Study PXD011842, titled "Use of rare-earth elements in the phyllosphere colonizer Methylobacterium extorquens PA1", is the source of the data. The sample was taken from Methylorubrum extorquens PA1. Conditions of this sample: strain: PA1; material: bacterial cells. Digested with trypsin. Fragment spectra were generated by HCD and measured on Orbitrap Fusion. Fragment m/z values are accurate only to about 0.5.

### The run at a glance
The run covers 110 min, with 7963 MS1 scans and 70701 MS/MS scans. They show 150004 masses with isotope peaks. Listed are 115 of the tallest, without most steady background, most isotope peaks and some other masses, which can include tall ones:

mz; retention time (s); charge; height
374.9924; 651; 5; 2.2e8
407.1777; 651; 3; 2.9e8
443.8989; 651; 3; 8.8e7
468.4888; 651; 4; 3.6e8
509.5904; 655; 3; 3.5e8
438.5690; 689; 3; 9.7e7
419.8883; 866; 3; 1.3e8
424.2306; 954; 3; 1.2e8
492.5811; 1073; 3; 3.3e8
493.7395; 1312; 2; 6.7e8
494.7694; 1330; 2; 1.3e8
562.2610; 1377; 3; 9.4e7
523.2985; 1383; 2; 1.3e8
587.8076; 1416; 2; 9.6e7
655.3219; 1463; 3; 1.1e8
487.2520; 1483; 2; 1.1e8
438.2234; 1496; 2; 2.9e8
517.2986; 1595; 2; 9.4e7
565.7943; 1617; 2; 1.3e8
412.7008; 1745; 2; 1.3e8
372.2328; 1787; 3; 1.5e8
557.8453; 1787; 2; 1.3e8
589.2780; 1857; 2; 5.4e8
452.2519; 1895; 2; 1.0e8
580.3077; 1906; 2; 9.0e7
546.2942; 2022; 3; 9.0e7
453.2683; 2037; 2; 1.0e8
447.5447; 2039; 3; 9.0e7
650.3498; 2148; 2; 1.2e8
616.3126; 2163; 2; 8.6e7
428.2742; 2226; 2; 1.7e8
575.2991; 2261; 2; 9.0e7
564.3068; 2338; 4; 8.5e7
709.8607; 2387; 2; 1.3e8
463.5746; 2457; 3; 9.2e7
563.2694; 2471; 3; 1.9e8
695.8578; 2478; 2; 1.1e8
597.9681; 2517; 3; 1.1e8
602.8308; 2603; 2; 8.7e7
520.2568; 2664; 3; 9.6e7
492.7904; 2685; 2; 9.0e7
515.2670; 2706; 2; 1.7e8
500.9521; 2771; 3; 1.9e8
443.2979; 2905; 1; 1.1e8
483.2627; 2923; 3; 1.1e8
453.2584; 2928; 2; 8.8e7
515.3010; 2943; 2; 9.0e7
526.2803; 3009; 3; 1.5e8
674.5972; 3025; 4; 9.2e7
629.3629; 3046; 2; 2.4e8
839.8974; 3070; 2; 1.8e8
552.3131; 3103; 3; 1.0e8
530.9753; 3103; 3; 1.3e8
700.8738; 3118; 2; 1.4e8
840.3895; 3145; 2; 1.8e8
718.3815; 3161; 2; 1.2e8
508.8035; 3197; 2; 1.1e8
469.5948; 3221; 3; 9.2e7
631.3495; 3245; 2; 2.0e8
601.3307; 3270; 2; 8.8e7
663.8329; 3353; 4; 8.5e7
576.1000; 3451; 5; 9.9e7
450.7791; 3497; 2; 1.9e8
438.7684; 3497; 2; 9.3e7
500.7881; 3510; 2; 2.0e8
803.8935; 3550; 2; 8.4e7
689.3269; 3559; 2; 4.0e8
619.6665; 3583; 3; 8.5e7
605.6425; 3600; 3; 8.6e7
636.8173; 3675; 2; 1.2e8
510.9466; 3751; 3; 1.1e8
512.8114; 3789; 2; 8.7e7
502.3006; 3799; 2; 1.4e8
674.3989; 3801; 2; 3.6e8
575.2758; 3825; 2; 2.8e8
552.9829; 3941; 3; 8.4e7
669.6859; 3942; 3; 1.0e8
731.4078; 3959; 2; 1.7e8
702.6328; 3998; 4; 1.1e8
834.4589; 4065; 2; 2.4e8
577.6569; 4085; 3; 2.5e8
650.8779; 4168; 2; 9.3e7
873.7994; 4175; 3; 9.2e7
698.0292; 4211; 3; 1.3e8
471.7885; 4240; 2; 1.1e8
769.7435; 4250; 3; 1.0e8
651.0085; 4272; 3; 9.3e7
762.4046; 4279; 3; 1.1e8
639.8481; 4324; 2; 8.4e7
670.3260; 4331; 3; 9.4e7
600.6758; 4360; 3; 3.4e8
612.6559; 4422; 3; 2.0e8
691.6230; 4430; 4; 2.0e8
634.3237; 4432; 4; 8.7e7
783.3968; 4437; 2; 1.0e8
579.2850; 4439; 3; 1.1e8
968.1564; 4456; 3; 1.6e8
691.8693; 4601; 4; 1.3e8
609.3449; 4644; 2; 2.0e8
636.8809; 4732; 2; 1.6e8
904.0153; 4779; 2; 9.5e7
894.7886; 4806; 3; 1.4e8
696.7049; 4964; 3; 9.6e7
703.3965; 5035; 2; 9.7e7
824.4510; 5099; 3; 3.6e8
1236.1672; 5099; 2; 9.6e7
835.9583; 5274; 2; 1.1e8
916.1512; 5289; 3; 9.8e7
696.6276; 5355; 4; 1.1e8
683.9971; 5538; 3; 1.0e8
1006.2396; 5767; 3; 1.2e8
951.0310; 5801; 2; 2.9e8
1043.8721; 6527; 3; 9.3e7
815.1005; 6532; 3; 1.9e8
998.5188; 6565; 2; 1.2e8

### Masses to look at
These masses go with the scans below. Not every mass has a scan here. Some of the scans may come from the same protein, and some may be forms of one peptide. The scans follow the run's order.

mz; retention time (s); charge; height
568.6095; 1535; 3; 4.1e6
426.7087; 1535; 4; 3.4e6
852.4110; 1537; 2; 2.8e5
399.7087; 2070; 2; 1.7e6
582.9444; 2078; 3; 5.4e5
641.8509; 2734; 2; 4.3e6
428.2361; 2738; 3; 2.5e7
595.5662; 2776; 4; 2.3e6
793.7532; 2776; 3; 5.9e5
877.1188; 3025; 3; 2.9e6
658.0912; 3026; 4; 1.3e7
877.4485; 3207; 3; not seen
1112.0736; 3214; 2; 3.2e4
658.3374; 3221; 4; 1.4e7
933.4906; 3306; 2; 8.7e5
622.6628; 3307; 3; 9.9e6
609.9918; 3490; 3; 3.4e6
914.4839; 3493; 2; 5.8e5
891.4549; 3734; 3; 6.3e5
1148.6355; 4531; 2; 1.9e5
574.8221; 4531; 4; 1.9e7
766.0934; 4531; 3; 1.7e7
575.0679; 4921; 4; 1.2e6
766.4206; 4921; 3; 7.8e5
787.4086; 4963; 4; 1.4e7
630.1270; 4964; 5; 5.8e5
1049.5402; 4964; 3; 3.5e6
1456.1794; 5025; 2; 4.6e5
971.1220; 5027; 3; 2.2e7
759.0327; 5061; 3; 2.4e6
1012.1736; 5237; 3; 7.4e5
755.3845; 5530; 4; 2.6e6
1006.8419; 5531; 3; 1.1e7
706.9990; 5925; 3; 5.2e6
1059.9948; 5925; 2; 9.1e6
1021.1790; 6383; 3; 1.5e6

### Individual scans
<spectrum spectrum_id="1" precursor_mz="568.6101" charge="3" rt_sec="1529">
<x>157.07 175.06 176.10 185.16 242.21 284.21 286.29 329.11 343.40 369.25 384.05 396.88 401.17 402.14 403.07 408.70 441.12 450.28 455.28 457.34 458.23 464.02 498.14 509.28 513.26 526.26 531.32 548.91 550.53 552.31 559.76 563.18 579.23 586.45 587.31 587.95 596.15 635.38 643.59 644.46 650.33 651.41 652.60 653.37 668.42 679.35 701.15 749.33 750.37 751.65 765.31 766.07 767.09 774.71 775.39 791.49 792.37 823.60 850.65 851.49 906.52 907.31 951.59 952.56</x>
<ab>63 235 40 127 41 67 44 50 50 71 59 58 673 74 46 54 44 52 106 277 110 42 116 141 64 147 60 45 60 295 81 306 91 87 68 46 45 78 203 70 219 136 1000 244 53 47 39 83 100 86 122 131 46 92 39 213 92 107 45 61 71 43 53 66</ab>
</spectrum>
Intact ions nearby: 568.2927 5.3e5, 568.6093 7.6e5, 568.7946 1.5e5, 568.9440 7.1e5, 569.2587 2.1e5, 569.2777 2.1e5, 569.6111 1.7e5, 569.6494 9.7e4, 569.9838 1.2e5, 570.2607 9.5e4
Peak assignments: 175.06 is y1; 531.32 is y4; 791.49 is y6; 906.52 is y7; 652.60 is y10^2; 774.71 is y12^2; 401.17 is b3; 457.34 is b7^2; 157.07 is y1-H2O; 513.26 is y4-H2O; 765.31 is b12^2 or y12-H2O^2; 402.14 is b3+i; 792.37 is y6+i
Shortlist: {"REDQRIDMEQVER": "very strong"}

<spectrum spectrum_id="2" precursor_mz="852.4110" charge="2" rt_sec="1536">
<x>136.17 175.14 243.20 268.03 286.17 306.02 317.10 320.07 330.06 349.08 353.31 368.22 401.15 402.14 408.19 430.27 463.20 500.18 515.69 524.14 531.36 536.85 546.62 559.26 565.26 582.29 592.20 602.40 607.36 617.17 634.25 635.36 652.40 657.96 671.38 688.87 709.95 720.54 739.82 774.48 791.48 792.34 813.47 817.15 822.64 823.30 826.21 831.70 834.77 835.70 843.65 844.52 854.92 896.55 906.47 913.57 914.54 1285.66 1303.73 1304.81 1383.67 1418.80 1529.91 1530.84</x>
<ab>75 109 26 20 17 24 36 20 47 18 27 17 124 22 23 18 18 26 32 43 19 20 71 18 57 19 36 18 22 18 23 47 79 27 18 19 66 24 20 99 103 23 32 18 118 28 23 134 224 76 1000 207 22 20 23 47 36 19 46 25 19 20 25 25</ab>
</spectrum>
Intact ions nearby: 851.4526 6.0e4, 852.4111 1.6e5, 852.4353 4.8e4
The same neutral mass as scan 1, in a different charge state and at about the same time. Shared peaks include that scan's b3, y1, y4, y6, y7 and y10^2.
Peak assignments: 175.14 is y1; 531.36 is y4; 791.48 is y6; 906.47 is y7; 1303.73 is y10; 652.40 is y10^2; 1418.80 is y11; 709.95 is y11^2; 401.15 is b3; 913.57 is b7; 1285.66 is y10-H2O; 896.55 is b7-NH3; 1383.67 is b11-NH3; 774.48 is y12^2 or y6-NH3; 843.65 is p-H2O^2; 402.14 is b3+i; 792.34 is y6+i; 1304.81 is y10+i
Shortlist: {"REDQRIDMEQVER": "very strong"}

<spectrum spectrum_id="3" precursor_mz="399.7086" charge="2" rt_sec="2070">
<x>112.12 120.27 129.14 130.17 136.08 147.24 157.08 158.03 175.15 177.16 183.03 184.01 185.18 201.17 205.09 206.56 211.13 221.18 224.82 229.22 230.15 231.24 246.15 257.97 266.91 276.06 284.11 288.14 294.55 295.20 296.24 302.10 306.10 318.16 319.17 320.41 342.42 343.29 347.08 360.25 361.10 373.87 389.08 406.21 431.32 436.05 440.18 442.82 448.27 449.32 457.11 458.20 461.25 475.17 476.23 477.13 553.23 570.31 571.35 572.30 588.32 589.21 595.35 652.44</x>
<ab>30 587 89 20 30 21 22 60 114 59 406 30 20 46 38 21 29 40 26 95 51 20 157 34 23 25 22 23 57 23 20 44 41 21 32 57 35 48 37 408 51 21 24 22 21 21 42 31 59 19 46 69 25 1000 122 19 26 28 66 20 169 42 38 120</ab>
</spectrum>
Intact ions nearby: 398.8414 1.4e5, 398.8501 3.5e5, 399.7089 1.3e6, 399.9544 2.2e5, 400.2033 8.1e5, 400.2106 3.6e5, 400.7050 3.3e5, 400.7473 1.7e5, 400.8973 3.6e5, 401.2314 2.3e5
Peak assignments: 175.15 is y1; 246.15 is y2; 360.25 is y3; 475.17 is y4; 588.32 is y5; 112.12 is b1; 211.13 is b2; 553.23 is b5; 157.08 is y1-H2O; 458.20 is y4-NH3; 570.31 is y5-H2O; 306.10 is b3-H2O; 183.03 is a2; 229.22 is y2-NH3 or y4-H2O^2; 361.10 is y3+i; 476.23 is y4+i; 589.21 is y5+i
Shortlist: {"[-17.0265]-QVIDNAR": "strong"}

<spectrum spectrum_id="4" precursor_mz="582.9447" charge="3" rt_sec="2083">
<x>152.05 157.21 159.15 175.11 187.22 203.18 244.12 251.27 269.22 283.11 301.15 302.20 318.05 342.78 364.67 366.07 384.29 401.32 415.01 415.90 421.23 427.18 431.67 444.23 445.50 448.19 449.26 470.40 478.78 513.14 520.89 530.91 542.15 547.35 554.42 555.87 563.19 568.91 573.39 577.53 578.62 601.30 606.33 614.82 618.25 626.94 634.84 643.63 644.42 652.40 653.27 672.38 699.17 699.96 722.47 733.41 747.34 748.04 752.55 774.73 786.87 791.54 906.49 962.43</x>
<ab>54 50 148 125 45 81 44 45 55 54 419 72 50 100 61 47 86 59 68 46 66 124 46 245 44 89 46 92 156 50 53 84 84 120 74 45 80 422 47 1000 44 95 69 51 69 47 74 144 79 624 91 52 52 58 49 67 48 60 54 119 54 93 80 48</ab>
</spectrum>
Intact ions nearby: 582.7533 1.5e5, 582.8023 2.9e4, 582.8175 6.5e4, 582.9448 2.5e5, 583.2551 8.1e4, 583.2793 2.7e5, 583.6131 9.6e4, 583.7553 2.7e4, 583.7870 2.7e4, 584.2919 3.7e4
Against scan 1, this peptide measures about 43.00 Da heavier. The peaks in common include scan 1's y1, y6, y7, y10^2 and y12^2. Moved by the same mass, divided by the ion's charge: scan 1's b3 to 444.23, b7^2 to 478.78.
Peak assignments: 175.11 is y1; 791.54 is y6; 906.49 is y7; 652.40 is y10^2; 774.73 is y12^2; 444.23 is b3; 364.67 is b5^2; 421.23 is b6^2; 478.78 is b7^2; 722.47 is b11^2; 786.87 is b12^2; 427.18 is b3-NH3; 301.15 is a2
Shortlist: {"[+43.0058]-REDQRIDMEQVER": "moderate"}

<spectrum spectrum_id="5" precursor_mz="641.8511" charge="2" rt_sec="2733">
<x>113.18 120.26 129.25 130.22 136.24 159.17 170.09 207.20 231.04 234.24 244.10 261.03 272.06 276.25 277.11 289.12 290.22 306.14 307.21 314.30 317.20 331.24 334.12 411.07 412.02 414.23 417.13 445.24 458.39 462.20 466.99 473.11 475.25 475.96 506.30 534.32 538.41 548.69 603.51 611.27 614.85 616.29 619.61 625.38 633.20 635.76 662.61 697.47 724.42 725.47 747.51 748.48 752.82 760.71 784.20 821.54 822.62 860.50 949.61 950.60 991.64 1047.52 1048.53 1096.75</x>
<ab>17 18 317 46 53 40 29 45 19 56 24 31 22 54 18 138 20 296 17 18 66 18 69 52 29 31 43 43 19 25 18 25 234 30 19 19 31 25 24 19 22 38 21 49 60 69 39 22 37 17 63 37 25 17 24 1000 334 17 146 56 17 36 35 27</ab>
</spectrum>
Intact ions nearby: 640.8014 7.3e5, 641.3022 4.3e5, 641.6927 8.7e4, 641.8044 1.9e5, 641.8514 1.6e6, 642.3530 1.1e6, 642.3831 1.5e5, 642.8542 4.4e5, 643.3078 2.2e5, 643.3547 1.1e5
Peak assignments: 538.41 is y4; 625.38 is y5; 724.42 is y6; 821.54 is y7; 949.61 is y8; 475.25 is y8^2; 1096.75 is y9; 334.12 is b2; 462.20 is b3; 445.24 is b3-NH3; 306.14 is a2; 136.24 is immonium Y; 725.47 is y6+i; 822.62 is y7+i; 950.60 is y8+i
Shortlist: {"WFKPVSYTVR": "very strong"}

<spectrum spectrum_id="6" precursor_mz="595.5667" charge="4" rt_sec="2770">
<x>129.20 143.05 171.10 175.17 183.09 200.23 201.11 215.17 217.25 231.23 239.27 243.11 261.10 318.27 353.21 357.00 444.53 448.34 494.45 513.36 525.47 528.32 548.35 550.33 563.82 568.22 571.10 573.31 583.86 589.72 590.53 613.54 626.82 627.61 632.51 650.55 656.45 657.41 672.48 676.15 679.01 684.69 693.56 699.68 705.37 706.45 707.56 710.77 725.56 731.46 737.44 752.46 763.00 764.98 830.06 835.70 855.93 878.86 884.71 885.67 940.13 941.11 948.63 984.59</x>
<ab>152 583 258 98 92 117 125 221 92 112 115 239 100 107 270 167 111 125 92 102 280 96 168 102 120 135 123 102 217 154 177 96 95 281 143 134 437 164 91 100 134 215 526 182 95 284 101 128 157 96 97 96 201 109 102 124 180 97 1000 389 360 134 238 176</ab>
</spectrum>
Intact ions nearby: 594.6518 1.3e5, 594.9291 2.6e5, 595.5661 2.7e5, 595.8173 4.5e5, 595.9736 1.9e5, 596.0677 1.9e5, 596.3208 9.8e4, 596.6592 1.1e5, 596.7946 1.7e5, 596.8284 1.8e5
Peak assignments: 175.17 is y1; 705.37 is y6; 706.45 is y12^2; 763.00 is y13^2; 855.93 is y15^2; 884.71 is y16^2; 171.10 is b2; 693.56 is y19-H2O^3; 143.05 is a2
Shortlist: {"AVLEAQGSVLTNKYAEGYPGRR": "very strong"}

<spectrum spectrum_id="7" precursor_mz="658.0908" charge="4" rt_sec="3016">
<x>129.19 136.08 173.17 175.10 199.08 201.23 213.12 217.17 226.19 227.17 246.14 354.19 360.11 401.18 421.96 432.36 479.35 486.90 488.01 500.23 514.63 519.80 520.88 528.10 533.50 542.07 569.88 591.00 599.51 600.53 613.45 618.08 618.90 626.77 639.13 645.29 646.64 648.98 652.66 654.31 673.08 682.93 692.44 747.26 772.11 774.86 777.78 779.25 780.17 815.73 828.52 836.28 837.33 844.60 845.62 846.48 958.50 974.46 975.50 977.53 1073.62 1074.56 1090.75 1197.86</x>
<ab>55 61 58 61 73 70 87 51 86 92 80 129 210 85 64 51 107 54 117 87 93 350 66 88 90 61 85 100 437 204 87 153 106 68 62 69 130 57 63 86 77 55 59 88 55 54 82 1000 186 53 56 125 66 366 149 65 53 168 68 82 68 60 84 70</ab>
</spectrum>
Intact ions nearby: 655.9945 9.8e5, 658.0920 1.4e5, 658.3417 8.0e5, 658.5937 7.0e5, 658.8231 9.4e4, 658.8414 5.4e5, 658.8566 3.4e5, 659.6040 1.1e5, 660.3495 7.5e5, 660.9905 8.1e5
Peak assignments: 175.10 is y1; 173.17 is y3^2; 432.36 is y4; 533.50 is y5; 844.60 is y8; 486.90 is y9^2; 1197.86 is y11; 599.51 is y11^2; 779.25 is y14^2; 519.80 is y14^3; 828.52 is y15^2; 652.66 is y18^3; 777.78 is y21^3; 401.18 is b4; 974.46 is b9; 488.01 is b9^2; 1073.62 is b10; 1090.75 is b20-H2O^2; 646.64 is y6 or y18-H2O^3; 845.62 is y8+i; 975.50 is b9+i
Shortlist: {"ADITC[+57.0215]NKNGVPFDPQKPTITSGIR": "very strong"}

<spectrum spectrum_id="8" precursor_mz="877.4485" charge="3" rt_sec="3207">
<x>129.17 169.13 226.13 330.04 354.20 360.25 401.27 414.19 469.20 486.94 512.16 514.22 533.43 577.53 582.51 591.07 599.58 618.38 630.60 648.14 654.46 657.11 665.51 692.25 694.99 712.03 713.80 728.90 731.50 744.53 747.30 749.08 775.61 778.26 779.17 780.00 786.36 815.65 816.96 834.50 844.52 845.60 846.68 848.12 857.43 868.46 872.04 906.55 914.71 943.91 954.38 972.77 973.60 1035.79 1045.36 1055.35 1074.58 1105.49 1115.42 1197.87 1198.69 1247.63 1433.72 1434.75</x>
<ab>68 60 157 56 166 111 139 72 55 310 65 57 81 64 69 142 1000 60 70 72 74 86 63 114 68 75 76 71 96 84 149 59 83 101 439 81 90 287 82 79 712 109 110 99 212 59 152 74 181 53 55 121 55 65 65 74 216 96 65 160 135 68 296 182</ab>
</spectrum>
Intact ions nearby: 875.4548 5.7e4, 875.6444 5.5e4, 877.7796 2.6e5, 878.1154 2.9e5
Relative to scan 7, the neutral mass is about 0.99 Da heavier. Shared peaks include scan 7's b4, y5, y8, y9^2, y11, y11^2 and y14^2.
Peak assignments: 533.43 is y5; 844.52 is y8; 972.77 is y9; 486.94 is y9^2; 1197.87 is y11; 599.58 is y11^2; 657.11 is y12^2; 779.17 is y14^2; 857.43 is y16^2; 914.71 is y17^2; 1035.79 is y19^2; 815.65 is y22^3; 401.27 is b4; 1074.58 is b10; 1433.72 is b13; 169.13 is b2-H2O; 786.36 is b7-NH3; 845.60 is y8+i; 973.60 is y9+i; 1198.69 is y11+i; 1434.75 is b13+i
Shortlist: {"ADITC[+57.0215]NKN[+0.9840]GVPFDPQKPTITSGIR": "moderate"}

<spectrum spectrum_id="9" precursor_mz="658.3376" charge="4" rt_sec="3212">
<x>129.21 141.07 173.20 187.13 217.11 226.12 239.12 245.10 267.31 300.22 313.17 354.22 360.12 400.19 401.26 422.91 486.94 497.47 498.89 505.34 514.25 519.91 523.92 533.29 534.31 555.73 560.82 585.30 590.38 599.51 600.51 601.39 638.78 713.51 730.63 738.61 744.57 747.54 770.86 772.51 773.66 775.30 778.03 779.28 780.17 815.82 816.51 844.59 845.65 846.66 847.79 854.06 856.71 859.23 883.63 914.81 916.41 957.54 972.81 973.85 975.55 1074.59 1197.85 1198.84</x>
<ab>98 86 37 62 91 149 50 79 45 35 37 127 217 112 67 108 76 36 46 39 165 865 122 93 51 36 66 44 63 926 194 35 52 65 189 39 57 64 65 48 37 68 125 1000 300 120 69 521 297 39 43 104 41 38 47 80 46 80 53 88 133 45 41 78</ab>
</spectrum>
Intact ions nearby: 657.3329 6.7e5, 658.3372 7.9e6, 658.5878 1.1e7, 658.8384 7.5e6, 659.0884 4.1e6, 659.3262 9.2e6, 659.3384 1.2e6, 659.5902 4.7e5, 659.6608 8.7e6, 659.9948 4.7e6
Relative to scan 7, this peptide measures about 0.99 Da heavier. Recurring here: scan 7's y5, y8, y9^2, y11, y11^2, y14^2, y14^3 and y21^3.
Peak assignments: 173.20 is y3^2; 217.11 is y4^2; 533.29 is y5; 267.31 is y5^2; 747.54 is y7; 844.59 is y8; 422.91 is y8^2; 972.81 is y9; 486.94 is y9^2; 1197.85 is y11; 599.51 is y11^2; 730.63 is y13^2; 779.28 is y14^2; 519.91 is y14^3; 914.81 is y17^2; 778.03 is y21^3; 815.82 is y22^3; 854.06 is y23^3; 187.13 is b2; 300.22 is b3; 975.55 is b9; 1074.59 is b10; 957.54 is b9-H2O; 845.65 is y8+i
Shortlist: {"ADITC[+57.0215]NKN[+0.9840]GVPFDPQKPTITSGIR": "strong", "ADITC[+57.0215]N[+0.9840]KNGVPFDPQKPTITSGIR": "very weak"}
Too few site-determining ions to place the modification firmly.

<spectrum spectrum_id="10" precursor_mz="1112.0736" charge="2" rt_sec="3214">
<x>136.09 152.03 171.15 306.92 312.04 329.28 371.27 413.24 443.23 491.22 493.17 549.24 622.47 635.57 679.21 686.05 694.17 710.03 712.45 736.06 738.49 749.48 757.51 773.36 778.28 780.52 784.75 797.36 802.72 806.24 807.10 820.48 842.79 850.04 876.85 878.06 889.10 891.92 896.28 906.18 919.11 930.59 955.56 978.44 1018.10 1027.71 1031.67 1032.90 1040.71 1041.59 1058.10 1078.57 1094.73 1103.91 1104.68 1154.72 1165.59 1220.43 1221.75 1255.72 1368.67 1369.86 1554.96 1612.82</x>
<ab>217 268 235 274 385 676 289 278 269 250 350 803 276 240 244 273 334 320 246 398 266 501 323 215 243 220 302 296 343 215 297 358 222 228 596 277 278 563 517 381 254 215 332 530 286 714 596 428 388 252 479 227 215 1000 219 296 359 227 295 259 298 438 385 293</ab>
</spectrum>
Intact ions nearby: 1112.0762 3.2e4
Relative to scan 6, this peptide measures about 156.11 Da lighter. Shared peaks include scan 6's b2. Shifted by that mass, divided by the ion's charge: that scan's y6 to 549.24 (y5 here), y15^2 to 778.28 (y14^2 here).
Peak assignments: 329.28 is y3; 549.24 is y5; 749.48 is y7; 1040.71 is y9; 1154.72 is y10; 1255.72 is y11; 1368.67 is y12; 1554.96 is y14; 778.28 is y14^2; 906.18 is y17^2; 171.15 is b2; 413.24 is b4; 1018.10 is y19-H2O^2; 738.49 is b8-H2O; 136.09 is immonium Y; 1041.59 is y9+i
Shortlist: {"AVLEAQGSVLTNKYAEGYPGR": "very strong"}

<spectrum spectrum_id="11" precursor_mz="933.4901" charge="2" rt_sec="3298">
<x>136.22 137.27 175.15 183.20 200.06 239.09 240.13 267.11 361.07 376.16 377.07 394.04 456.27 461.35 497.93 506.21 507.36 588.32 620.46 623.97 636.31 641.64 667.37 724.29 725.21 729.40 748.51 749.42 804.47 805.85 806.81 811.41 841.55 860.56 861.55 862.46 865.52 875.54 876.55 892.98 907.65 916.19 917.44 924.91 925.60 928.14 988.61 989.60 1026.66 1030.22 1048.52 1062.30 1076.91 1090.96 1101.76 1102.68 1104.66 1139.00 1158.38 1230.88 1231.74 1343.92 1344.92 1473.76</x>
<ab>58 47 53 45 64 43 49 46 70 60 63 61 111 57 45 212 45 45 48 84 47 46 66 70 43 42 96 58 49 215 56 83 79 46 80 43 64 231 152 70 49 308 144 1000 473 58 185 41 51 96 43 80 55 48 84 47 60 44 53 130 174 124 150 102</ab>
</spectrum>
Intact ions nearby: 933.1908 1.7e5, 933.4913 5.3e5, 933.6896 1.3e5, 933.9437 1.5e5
Peak assignments: 175.15 is y1; 588.32 is y5; 804.47 is y7; 875.54 is y8; 988.61 is y9; 1101.76 is y10; 1230.88 is y11; 1343.92 is y12; 805.85 is y14^2; 636.31 is b5; 456.27 is y4-H2O; 239.09 is b2-H2O; 240.13 is b2-NH3; 376.16 is b3-H2O; 377.07 is b3-NH3; 506.21 is b4-NH3; 748.51 is b6-NH3; 860.56 is b7-H2O; 861.55 is b7-NH3; 924.91 is p-H2O^2; 507.36 is b4-NH3+i; 749.42 is b6-NH3+i; 862.46 is b7-NH3+i; 876.55 is y8+i; 989.60 is y9+i; 1102.68 is y10+i
Shortlist: {"QQHEIELIASENIVSR": "very strong"}

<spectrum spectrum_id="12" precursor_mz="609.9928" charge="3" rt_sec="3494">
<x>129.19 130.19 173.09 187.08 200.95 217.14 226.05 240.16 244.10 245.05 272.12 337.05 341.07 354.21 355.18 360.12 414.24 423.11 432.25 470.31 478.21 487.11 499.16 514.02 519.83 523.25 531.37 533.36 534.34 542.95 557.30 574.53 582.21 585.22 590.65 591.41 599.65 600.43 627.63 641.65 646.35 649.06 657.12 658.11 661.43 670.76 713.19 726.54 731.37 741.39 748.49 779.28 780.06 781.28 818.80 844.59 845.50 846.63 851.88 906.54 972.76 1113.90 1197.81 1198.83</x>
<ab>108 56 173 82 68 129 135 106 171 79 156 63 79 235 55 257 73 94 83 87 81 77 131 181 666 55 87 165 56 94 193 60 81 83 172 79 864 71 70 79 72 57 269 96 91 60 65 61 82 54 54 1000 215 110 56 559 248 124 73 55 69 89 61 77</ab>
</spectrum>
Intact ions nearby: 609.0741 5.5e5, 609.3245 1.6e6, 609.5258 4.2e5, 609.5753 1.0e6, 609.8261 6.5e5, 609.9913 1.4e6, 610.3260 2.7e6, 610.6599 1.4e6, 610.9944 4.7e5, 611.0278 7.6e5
Relative to scan 9, this peptide measures about 802.36 Da lighter. The peaks in common include scan 9's y8, y8^2, y9, y9^2, y11, y11^2, y14^2 and y14^3. Shifted by that mass: scan 9's b9 to 173.09 (b2 here), b10 to 272.12 (b3 here).
Peak assignments: 432.25 is y4; 533.36 is y5; 646.35 is y6; 844.59 is y8; 423.11 is y8^2; 972.76 is y9; 487.11 is y9^2; 1197.81 is y11; 599.65 is y11^2; 657.12 is y12^2; 779.28 is y14^2; 519.83 is y14^3; 173.09 is b2; 272.12 is b3; 499.16 is b5-NH3; 244.10 is a3; 534.34 is y5+i; 845.50 is y8+i
Shortlist: {"N[+0.9840]GVPFDPQKPTITSGIR": "very strong"}

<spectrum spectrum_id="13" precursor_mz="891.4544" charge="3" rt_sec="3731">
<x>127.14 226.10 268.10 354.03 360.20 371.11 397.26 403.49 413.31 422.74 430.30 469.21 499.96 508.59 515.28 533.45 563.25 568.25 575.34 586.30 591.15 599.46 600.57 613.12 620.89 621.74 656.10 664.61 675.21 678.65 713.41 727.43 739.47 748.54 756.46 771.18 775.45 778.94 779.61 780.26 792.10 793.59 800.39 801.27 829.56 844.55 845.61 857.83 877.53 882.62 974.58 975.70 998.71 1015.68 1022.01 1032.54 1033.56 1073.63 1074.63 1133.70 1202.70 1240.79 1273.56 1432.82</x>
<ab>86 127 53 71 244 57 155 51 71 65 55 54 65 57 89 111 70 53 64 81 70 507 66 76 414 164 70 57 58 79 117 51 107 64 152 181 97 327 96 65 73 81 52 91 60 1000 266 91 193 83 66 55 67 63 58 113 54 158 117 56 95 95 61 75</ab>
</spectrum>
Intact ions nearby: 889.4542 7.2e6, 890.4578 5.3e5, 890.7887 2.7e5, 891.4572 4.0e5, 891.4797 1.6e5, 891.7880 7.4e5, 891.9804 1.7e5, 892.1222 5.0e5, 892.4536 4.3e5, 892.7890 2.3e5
Peak assignments: 533.45 is y5; 844.55 is y8; 422.74 is y8^2; 1015.68 is y9; 508.59 is y9^2; 1240.79 is y11; 620.89 is y11^2; 678.65 is y12^2; 800.39 is y14^2; 675.21 is b6; 974.58 is b9; 1073.63 is b10; 1432.82 is b13; 515.28 is y5-H2O; 998.71 is y9-NH3; 756.46 is b14-H2O^2; 775.45 is a7; 845.61 is y8+i; 1074.63 is b10+i
Shortlist: {"ADITC[+57.0215]NKNGVPFDPQK[+43.0058]PTITSGIR": "weak"}

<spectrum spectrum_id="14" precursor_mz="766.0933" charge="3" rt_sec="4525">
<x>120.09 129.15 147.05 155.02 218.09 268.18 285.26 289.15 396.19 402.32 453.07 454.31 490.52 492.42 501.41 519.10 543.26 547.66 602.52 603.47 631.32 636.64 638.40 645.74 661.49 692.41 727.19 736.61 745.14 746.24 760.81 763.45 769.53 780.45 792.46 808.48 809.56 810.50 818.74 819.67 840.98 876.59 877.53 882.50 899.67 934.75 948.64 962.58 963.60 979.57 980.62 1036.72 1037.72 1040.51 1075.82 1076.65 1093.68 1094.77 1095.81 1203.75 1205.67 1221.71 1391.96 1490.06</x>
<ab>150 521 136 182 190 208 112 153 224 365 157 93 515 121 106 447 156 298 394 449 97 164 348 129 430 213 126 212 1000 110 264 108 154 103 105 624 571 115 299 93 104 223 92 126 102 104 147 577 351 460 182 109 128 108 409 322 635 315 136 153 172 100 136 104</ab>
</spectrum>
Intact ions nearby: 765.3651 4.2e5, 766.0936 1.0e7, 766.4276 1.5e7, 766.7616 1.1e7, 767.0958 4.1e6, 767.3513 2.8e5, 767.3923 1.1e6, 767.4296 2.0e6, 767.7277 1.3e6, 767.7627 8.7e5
Peak assignments: 147.05 is y1; 218.09 is y2; 289.15 is y3; 402.32 is y4; 501.41 is y5; 638.40 is y6; 769.53 is y7; 882.50 is y8; 979.57 is y9; 490.52 is y9^2; 1036.72 is y10; 519.10 is y10^2; 1093.68 is y11; 547.66 is y11^2; 1221.71 is y12; 1391.96 is y14; 745.14 is y15^2; 818.74 is y16^2; 636.64 is y19^3; 661.49 is b6; 808.48 is b7; 962.58 is b9; 1203.75 is b11; 602.52 is b11^2; 631.32 is b12^2; 1040.51 is b20^2; 1075.82 is b21^2; 129.15 is y1-H2O; 780.45 is a7; 120.09 is immonium F; 963.60 is b9+i; 980.62 is y9+i; 1094.77 is y11+i
Shortlist: {"KFNSAIFPGLQGGPLMHVIAAK": "very strong"}

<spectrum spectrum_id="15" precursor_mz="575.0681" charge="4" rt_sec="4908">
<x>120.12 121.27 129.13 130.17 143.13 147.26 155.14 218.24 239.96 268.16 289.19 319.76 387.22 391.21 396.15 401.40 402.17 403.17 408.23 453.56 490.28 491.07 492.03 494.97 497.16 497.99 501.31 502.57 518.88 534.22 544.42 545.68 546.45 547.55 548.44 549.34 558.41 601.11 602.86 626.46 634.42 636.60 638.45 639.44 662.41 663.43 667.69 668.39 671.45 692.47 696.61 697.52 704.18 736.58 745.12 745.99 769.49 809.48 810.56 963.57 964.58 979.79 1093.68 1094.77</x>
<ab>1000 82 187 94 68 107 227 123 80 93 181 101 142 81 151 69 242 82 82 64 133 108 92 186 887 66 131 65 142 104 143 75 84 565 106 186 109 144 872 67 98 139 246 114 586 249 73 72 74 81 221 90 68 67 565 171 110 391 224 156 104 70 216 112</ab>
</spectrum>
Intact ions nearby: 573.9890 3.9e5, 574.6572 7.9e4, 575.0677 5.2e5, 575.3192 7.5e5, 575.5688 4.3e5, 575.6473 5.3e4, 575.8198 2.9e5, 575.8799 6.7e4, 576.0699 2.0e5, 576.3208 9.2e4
Against scan 14, this peptide measures about 0.99 Da heavier. Shared peaks include scan 14's y6, y7, y9, y10^2, y11, y11^2, y15^2 and y19^3.
Peak assignments: 147.26 is y1; 218.24 is y2; 289.19 is y3; 501.31 is y5; 638.45 is y6; 319.76 is y6^2; 769.49 is y7; 979.79 is y9; 518.88 is y10^2; 1093.68 is y11; 547.55 is y11^2; 408.23 is y12^3; 696.61 is y14^2; 745.12 is y15^2; 497.16 is y15^3; 636.60 is y19^3; 391.21 is b3; 239.96 is b4^2; 549.34 is b5; 662.41 is b6; 809.48 is b7; 963.57 is b9; 602.86 is b11^2; 129.13 is y1-H2O; 634.42 is a6; 120.12 is immonium F; 639.44 is y6+i; 663.43 is b6+i; 810.56 is b7+i; 964.58 is b9+i; 1094.77 is y11+i
Shortlist: {"KFN[+0.9840]SAIFPGLQGGPLMHVIAAK": "strong"}

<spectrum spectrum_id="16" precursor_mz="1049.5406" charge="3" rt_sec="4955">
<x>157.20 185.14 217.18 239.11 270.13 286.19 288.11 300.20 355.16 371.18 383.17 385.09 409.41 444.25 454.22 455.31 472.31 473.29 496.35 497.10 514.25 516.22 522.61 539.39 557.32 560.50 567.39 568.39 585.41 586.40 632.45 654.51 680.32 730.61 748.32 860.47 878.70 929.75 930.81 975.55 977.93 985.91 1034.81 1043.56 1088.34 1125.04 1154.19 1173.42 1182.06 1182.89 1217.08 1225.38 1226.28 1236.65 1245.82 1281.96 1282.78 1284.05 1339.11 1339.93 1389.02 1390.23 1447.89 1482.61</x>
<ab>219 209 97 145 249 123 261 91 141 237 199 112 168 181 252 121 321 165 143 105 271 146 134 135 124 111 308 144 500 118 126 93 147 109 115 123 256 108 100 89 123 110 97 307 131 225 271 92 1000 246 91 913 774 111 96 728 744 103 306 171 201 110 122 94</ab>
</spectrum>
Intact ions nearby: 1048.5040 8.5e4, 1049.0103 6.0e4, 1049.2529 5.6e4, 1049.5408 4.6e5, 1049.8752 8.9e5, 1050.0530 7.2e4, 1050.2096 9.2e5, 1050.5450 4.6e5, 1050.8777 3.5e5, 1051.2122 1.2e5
Peak assignments: 730.61 is y6; 878.70 is y16^2; 985.91 is y18^2; 1125.04 is y20^2; 1182.06 is y22^2; 1225.38 is y23^2; 1281.96 is y24^2; 1389.02 is y26^2; 185.14 is b2; 371.18 is b4; 472.31 is b5; 585.41 is b6; 454.22 is b5-H2O; 567.39 is b6-H2O; 157.20 is a2; 557.32 is y15^3 or a6; 568.39 is b6-H2O+i; 586.40 is b6+i
Shortlist: {"ALADTIISGGYDITSGGTDNHLMLVDLQKK": "strong"}

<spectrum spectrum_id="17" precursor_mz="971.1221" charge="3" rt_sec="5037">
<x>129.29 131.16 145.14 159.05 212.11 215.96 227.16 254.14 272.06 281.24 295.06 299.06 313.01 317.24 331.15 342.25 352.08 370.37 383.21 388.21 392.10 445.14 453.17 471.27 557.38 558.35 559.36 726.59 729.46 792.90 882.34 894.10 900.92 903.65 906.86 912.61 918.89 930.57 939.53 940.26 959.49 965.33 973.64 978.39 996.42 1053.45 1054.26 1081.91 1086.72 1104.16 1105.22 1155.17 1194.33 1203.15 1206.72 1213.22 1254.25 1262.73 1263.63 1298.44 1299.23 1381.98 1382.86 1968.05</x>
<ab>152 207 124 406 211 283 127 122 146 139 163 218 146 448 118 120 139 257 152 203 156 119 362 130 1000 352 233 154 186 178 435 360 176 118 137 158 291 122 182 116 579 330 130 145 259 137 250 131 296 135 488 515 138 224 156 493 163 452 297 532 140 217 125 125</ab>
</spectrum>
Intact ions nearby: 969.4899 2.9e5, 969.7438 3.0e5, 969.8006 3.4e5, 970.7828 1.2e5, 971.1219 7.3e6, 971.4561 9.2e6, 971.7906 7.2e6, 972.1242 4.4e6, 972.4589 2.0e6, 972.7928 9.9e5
Peak assignments: 331.15 is y3; 557.38 is y5; 973.64 is y9; 1086.72 is y10; 1381.98 is y13; 882.34 is y16^2; 939.53 is y17^2; 1053.45 is y19^2; 1104.16 is y20^2; 1262.73 is y23^2; 1298.44 is y24^2; 918.89 is y26^3; 159.05 is b2; 215.96 is b3; 317.24 is b4; 388.21 is b5; 129.29 is y1-H2O; 1206.72 is y11-NH3; 930.57 is y17-H2O^2; 1203.15 is y22-H2O^2; 299.06 is b4-H2O; 370.37 is b5-H2O; 471.27 is b6-H2O; 131.16 is a2; 996.42 is y18^2 or b20-H2O^2; 965.33 is p-H2O^3; 558.35 is y5+i; 1382.86 is y13+i
Shortlist: {"SAGTATDTTDLDSFFSAHLAETDPEIAK": "very strong"}

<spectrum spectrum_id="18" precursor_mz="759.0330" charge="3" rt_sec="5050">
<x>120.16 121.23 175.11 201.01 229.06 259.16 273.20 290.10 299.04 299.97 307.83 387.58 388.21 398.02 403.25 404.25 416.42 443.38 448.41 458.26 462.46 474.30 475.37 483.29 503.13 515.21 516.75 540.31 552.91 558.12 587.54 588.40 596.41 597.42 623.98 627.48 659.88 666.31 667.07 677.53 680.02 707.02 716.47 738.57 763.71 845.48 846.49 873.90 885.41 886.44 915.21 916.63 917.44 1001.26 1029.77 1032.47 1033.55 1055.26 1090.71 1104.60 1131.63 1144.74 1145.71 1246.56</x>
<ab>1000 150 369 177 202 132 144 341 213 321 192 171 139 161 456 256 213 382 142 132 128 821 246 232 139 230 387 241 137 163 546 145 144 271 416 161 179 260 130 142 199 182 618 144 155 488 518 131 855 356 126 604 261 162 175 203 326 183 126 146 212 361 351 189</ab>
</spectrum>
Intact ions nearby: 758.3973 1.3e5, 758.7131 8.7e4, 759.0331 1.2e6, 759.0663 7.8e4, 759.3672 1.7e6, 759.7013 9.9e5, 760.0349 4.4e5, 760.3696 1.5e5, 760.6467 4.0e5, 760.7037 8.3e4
Peak assignments: 175.11 is y1; 290.10 is y2; 403.25 is y3; 474.30 is y4; 587.54 is y5; 716.47 is y6; 845.48 is y7; 916.63 is y8; 515.21 is y9^2; 1144.74 is y10; 483.29 is b3; 540.31 is b4; 597.42 is b5; 885.41 is b7; 443.38 is b7^2; 1032.47 is b8; 516.75 is b8^2; 1131.63 is b9; 1246.56 is b10; 623.98 is b10^2; 273.20 is y2-NH3; 707.02 is b12-H2O^2; 120.16 is immonium F; 475.37 is y4+i; 588.40 is y5+i; 886.44 is b7+i; 917.44 is y8+i
Shortlist: {"RYYGGC[+57.0215]QFVDIAEELAIDR": "very strong"}

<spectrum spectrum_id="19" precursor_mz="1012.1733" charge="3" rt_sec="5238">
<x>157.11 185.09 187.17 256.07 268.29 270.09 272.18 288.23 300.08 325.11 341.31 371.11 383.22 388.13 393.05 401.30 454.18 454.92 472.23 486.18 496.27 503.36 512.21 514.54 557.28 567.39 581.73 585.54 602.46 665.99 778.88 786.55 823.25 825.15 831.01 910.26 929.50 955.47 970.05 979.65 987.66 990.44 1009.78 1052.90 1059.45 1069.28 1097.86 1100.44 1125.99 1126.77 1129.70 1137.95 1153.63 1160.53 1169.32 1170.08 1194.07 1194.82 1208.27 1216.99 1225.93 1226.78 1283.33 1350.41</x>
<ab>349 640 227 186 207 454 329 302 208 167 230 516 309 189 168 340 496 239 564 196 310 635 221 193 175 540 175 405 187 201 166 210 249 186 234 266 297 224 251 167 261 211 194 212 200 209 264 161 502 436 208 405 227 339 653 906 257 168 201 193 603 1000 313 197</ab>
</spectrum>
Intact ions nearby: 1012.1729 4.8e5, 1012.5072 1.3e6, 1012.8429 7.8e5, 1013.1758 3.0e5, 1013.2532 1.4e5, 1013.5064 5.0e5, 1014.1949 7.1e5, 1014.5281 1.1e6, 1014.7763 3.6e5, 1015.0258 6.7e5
Compared with scan 16, the neutral mass is about 112.10 Da lighter. The peaks in common include scan 16's b2, b4, b5 and b6. Moved by the same mass, divided by the ion's charge: that scan's y18^2 to 929.50 (y17^2 here), y22^2 to 1125.99 (y21^2 here), y23^2 to 1169.32 (y22^2 here), y24^2 to 1225.93 (y23^2 here).
Peak assignments: 388.13 is y3; 503.36 is y4; 602.46 is y5; 1226.78 is y10; 778.88 is y14^2; 929.50 is y17^2; 1125.99 is y21^2; 1169.32 is y22^2; 1225.93 is y23^2; 185.09 is b2; 256.07 is b3; 371.11 is b4; 472.23 is b5; 585.54 is b6; 1160.53 is b23^2; 454.18 is b5-H2O; 567.39 is b6-H2O; 1208.27 is b24-H2O^2; 157.11 is a2; 557.28 is a6 or y9^2
Shortlist: {"ALADTIISGGYDITSGGTDNHLM[+15.9949]LVDLQK": "very strong"}

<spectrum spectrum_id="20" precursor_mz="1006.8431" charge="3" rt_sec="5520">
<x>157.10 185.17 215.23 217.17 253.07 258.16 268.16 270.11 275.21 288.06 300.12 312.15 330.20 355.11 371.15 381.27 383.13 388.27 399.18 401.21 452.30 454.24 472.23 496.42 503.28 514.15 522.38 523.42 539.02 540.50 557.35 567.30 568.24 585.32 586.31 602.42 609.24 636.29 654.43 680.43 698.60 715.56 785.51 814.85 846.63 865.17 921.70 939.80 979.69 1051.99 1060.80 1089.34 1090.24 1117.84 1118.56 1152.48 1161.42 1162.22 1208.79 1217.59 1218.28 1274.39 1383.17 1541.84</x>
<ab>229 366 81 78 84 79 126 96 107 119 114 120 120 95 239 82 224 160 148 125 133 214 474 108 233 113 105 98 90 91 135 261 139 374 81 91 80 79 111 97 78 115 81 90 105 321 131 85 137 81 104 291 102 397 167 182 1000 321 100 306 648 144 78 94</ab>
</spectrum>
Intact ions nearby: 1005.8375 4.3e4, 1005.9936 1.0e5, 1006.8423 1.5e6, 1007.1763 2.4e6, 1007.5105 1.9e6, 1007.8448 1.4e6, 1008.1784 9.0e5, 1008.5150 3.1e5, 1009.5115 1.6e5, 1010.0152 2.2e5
Compared with scan 19, this peptide measures about 15.99 Da lighter. Recurring here: that scan's b2, b4, b5, b6, y3, y4 and y5. Moved by the same mass, divided by the ion's charge: that scan's y17^2 to 921.70, y21^2 to 1117.84, y22^2 to 1161.42, y23^2 to 1217.59.
Peak assignments: 275.21 is y2; 388.27 is y3; 503.28 is y4; 602.42 is y5; 715.56 is y6; 814.85 is y15^2; 865.17 is y16^2; 921.70 is y17^2; 1060.80 is y19^2; 1089.34 is y20^2; 1117.84 is y21^2; 1161.42 is y22^2; 1217.59 is y23^2; 1274.39 is y24^2; 185.17 is b2; 371.15 is b4; 472.23 is b5; 585.32 is b6; 785.51 is b8; 258.16 is y2-NH3; 454.24 is b5-H2O; 567.30 is b6-H2O; 680.43 is b7-H2O; 157.10 is a2; 557.35 is a6; 586.31 is b6+i
Shortlist: {"ALADTIISGGYDITSGGTDNHLMLVDLQK": "very strong"}

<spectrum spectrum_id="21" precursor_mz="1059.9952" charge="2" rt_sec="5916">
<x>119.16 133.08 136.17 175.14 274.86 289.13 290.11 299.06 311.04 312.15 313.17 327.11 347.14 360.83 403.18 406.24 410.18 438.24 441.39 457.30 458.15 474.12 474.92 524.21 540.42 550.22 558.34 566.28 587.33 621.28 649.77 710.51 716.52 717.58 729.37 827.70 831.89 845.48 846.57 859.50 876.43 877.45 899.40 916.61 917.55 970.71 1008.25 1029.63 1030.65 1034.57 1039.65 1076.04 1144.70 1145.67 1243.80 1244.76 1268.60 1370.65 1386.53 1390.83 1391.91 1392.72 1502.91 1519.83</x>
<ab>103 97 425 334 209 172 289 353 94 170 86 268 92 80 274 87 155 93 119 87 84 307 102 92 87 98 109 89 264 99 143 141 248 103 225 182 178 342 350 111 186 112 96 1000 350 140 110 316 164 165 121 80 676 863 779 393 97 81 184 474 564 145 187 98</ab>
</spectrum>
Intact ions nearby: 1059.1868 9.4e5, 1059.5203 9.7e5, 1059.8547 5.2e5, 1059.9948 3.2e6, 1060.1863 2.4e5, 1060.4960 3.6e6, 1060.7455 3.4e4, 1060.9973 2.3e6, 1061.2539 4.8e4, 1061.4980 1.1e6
Relative to scan 18, the neutral mass is about 156.10 Da lighter. Recurring here: scan 18's y2, y3, y4, y5, y6, y7, y8 and y10. Moved by the same mass: that scan's b3 to 327.11 (b2 here), b5 to 441.39 (b4 here), b7 to 729.37 (b6 here), b8 to 876.43 (b7 here).
Peak assignments: 175.14 is y1; 290.11 is y2; 403.18 is y3; 474.12 is y4; 587.33 is y5; 716.52 is y6; 845.48 is y7; 916.61 is y8; 1029.63 is y9; 1144.70 is y10; 1243.80 is y11; 1390.83 is y12; 327.11 is b2; 441.39 is b4; 729.37 is b6; 876.43 is b7; 457.30 is y4-NH3; 1386.53 is b12-NH3; 299.06 is a2; 859.50 is b7-NH3 or y15-H2O^2; 717.58 is y6+i; 877.45 is b7+i; 917.55 is y8+i; 1030.65 is y9+i; 1244.76 is y11+i
Shortlist: {"YYGGC[+57.0215]QFVDIAEELAIDR": "very strong"}

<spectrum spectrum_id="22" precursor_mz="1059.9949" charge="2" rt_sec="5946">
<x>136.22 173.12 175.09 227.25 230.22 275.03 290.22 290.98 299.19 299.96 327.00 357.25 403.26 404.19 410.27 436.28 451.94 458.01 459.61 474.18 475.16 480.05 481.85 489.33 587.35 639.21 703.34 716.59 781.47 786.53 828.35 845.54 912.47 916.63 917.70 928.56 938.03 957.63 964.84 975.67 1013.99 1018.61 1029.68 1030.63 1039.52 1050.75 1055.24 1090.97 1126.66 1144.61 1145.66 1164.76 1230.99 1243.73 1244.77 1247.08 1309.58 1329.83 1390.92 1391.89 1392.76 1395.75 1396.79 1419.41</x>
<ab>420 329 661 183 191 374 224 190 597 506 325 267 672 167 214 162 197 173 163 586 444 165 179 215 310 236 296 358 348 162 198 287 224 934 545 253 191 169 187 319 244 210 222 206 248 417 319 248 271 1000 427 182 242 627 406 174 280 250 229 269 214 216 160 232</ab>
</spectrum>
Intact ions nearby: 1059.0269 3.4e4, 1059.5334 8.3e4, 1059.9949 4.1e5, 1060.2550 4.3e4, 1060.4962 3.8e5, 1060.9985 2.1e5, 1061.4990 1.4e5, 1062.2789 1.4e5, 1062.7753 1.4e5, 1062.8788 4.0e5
The same precursor as scan 21. The peaks in common include scan 21's y5, y6, y7, y8, y9, y10, y11 and y12.
Peak assignments: 175.09 is y1; 290.22 is y2; 403.26 is y3; 474.18 is y4; 587.35 is y5; 716.59 is y6; 845.54 is y7; 916.63 is y8; 1029.68 is y9; 1144.61 is y10; 1243.73 is y11; 1390.92 is y12; 327.00 is b2; 975.67 is b8; 828.35 is y7-NH3; 1126.66 is y10-H2O; 299.19 is a2; 1050.75 is p-H2O^2; 404.19 is y3+i; 917.70 is y8+i; 1145.66 is y10+i; 1244.77 is y11+i
Shortlist: {"YYGGC[+57.0215]QFVDIAEELAIDR": "very strong"}

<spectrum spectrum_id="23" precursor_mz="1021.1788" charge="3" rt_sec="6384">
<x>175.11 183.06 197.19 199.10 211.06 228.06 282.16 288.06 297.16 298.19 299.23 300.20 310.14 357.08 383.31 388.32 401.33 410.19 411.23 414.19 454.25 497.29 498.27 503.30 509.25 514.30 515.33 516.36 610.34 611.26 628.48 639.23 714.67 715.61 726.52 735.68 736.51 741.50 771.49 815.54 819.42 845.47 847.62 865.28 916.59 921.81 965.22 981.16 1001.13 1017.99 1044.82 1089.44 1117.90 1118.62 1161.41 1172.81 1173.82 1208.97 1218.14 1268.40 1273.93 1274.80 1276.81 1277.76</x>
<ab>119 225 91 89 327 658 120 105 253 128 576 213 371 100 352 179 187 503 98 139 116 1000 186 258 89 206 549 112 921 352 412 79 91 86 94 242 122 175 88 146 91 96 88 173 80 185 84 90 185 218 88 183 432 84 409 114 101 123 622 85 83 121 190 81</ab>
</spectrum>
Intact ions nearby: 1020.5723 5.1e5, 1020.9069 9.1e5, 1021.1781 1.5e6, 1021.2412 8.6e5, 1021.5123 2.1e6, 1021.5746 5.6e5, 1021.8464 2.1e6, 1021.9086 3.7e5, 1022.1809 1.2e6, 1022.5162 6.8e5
Peak assignments: 388.32 is y3; 503.30 is y4; 865.28 is y16^2; 1089.44 is y20^2; 726.52 is y20^3; 1117.90 is y21^2; 1161.41 is y22^2; 228.06 is b2; 299.23 is b3; 414.19 is b4; 515.33 is b5; 628.48 is b6; 741.50 is b7; 497.29 is b5-H2O; 610.34 is b6-H2O; 921.81 is y17^2 or y26^3; 498.27 is b5-H2O+i; 516.36 is b5+i; 611.26 is b6-H2O+i
Shortlist: {"[+43.0058]-ALADTIISGGYDITSGGTDNHLMLVDLQK": "weak"}

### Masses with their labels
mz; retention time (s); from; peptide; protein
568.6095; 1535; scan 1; REDQRIDMEQVER; glyA
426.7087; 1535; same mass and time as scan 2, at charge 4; REDQRIDMEQVER; glyA
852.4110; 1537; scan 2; REDQRIDMEQVER; glyA
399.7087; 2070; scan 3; [-17.0265]-QVIDNAR; glyA
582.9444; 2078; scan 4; [+43.0058]-REDQRIDMEQVER (uncertain); glyA, if the peptide is right
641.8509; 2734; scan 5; WFKPVSYTVR; glyA
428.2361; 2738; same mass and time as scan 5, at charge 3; WFKPVSYTVR; glyA
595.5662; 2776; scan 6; AVLEAQGSVLTNKYAEGYPGRR; glyA
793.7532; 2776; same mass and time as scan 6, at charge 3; AVLEAQGSVLTNKYAEGYPGRR; glyA
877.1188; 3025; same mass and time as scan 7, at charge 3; ADITC[+57.0215]NKNGVPFDPQKPTITSGIR; glyA
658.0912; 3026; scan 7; ADITC[+57.0215]NKNGVPFDPQKPTITSGIR; glyA
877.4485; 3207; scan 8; ADITC[+57.0215]NKN[+0.9840]GVPFDPQKPTITSGIR (uncertain); glyA, if the peptide is right
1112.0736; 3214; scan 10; AVLEAQGSVLTNKYAEGYPGR; glyA
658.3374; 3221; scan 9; ADITC[+57.0215]NKN[+0.9840]GVPFDPQKPTITSGIR (site uncertain); glyA
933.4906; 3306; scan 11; QQHEIELIASENIVSR; glyA
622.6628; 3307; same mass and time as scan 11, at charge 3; QQHEIELIASENIVSR; glyA
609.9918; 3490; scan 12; N[+0.9840]GVPFDPQKPTITSGIR; glyA
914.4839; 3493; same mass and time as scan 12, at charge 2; N[+0.9840]GVPFDPQKPTITSGIR; glyA
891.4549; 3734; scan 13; ADITC[+57.0215]NKNGVPFDPQK[+43.0058]PTITSGIR (only a guess); glyA, if the peptide is right
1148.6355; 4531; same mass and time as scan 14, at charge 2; KFNSAIFPGLQGGPLMHVIAAK; glyA
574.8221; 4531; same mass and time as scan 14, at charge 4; KFNSAIFPGLQGGPLMHVIAAK; glyA
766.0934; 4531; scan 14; KFNSAIFPGLQGGPLMHVIAAK; glyA
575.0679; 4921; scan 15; KFN[+0.9840]SAIFPGLQGGPLMHVIAAK; glyA
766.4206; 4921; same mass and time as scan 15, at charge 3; KFN[+0.9840]SAIFPGLQGGPLMHVIAAK; glyA
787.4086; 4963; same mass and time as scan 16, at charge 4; ALADTIISGGYDITSGGTDNHLMLVDLQKK; glyA
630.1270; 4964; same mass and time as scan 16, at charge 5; ALADTIISGGYDITSGGTDNHLMLVDLQKK; glyA
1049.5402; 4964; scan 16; ALADTIISGGYDITSGGTDNHLMLVDLQKK; glyA
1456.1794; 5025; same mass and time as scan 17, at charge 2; SAGTATDTTDLDSFFSAHLAETDPEIAK; glyA
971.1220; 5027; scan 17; SAGTATDTTDLDSFFSAHLAETDPEIAK; glyA
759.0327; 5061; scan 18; RYYGGC[+57.0215]QFVDIAEELAIDR; glyA
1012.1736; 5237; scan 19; ALADTIISGGYDITSGGTDNHLM[+15.9949]LVDLQK; glyA
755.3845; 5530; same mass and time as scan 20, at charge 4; ALADTIISGGYDITSGGTDNHLMLVDLQK; glyA
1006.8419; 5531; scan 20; ALADTIISGGYDITSGGTDNHLMLVDLQK; glyA
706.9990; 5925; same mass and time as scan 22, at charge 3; YYGGC[+57.0215]QFVDIAEELAIDR; glyA
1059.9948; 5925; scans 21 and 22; YYGGC[+57.0215]QFVDIAEELAIDR; glyA
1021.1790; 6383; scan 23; [+43.0058]-ALADTIISGGYDITSGGTDNHLMLVDLQK (only a guess); glyA, if the peptide is right

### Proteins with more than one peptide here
- Scans 1, 2, 3, 5, 6, 7, 9, 10, 11, 12, 14, 15, 16, 17, 18, 19, 20, 21 and 22: 14 peptides of Serine hydroxymethyltransferase (glyA, A9VYW6, Methylorubrum extorquens). These scans cover residues 2-29, 38-93, 151-173, 262-283, 301-337 and 351-374 of its 434 residues. Scans 4, 8, 13 and 23 may belong here too.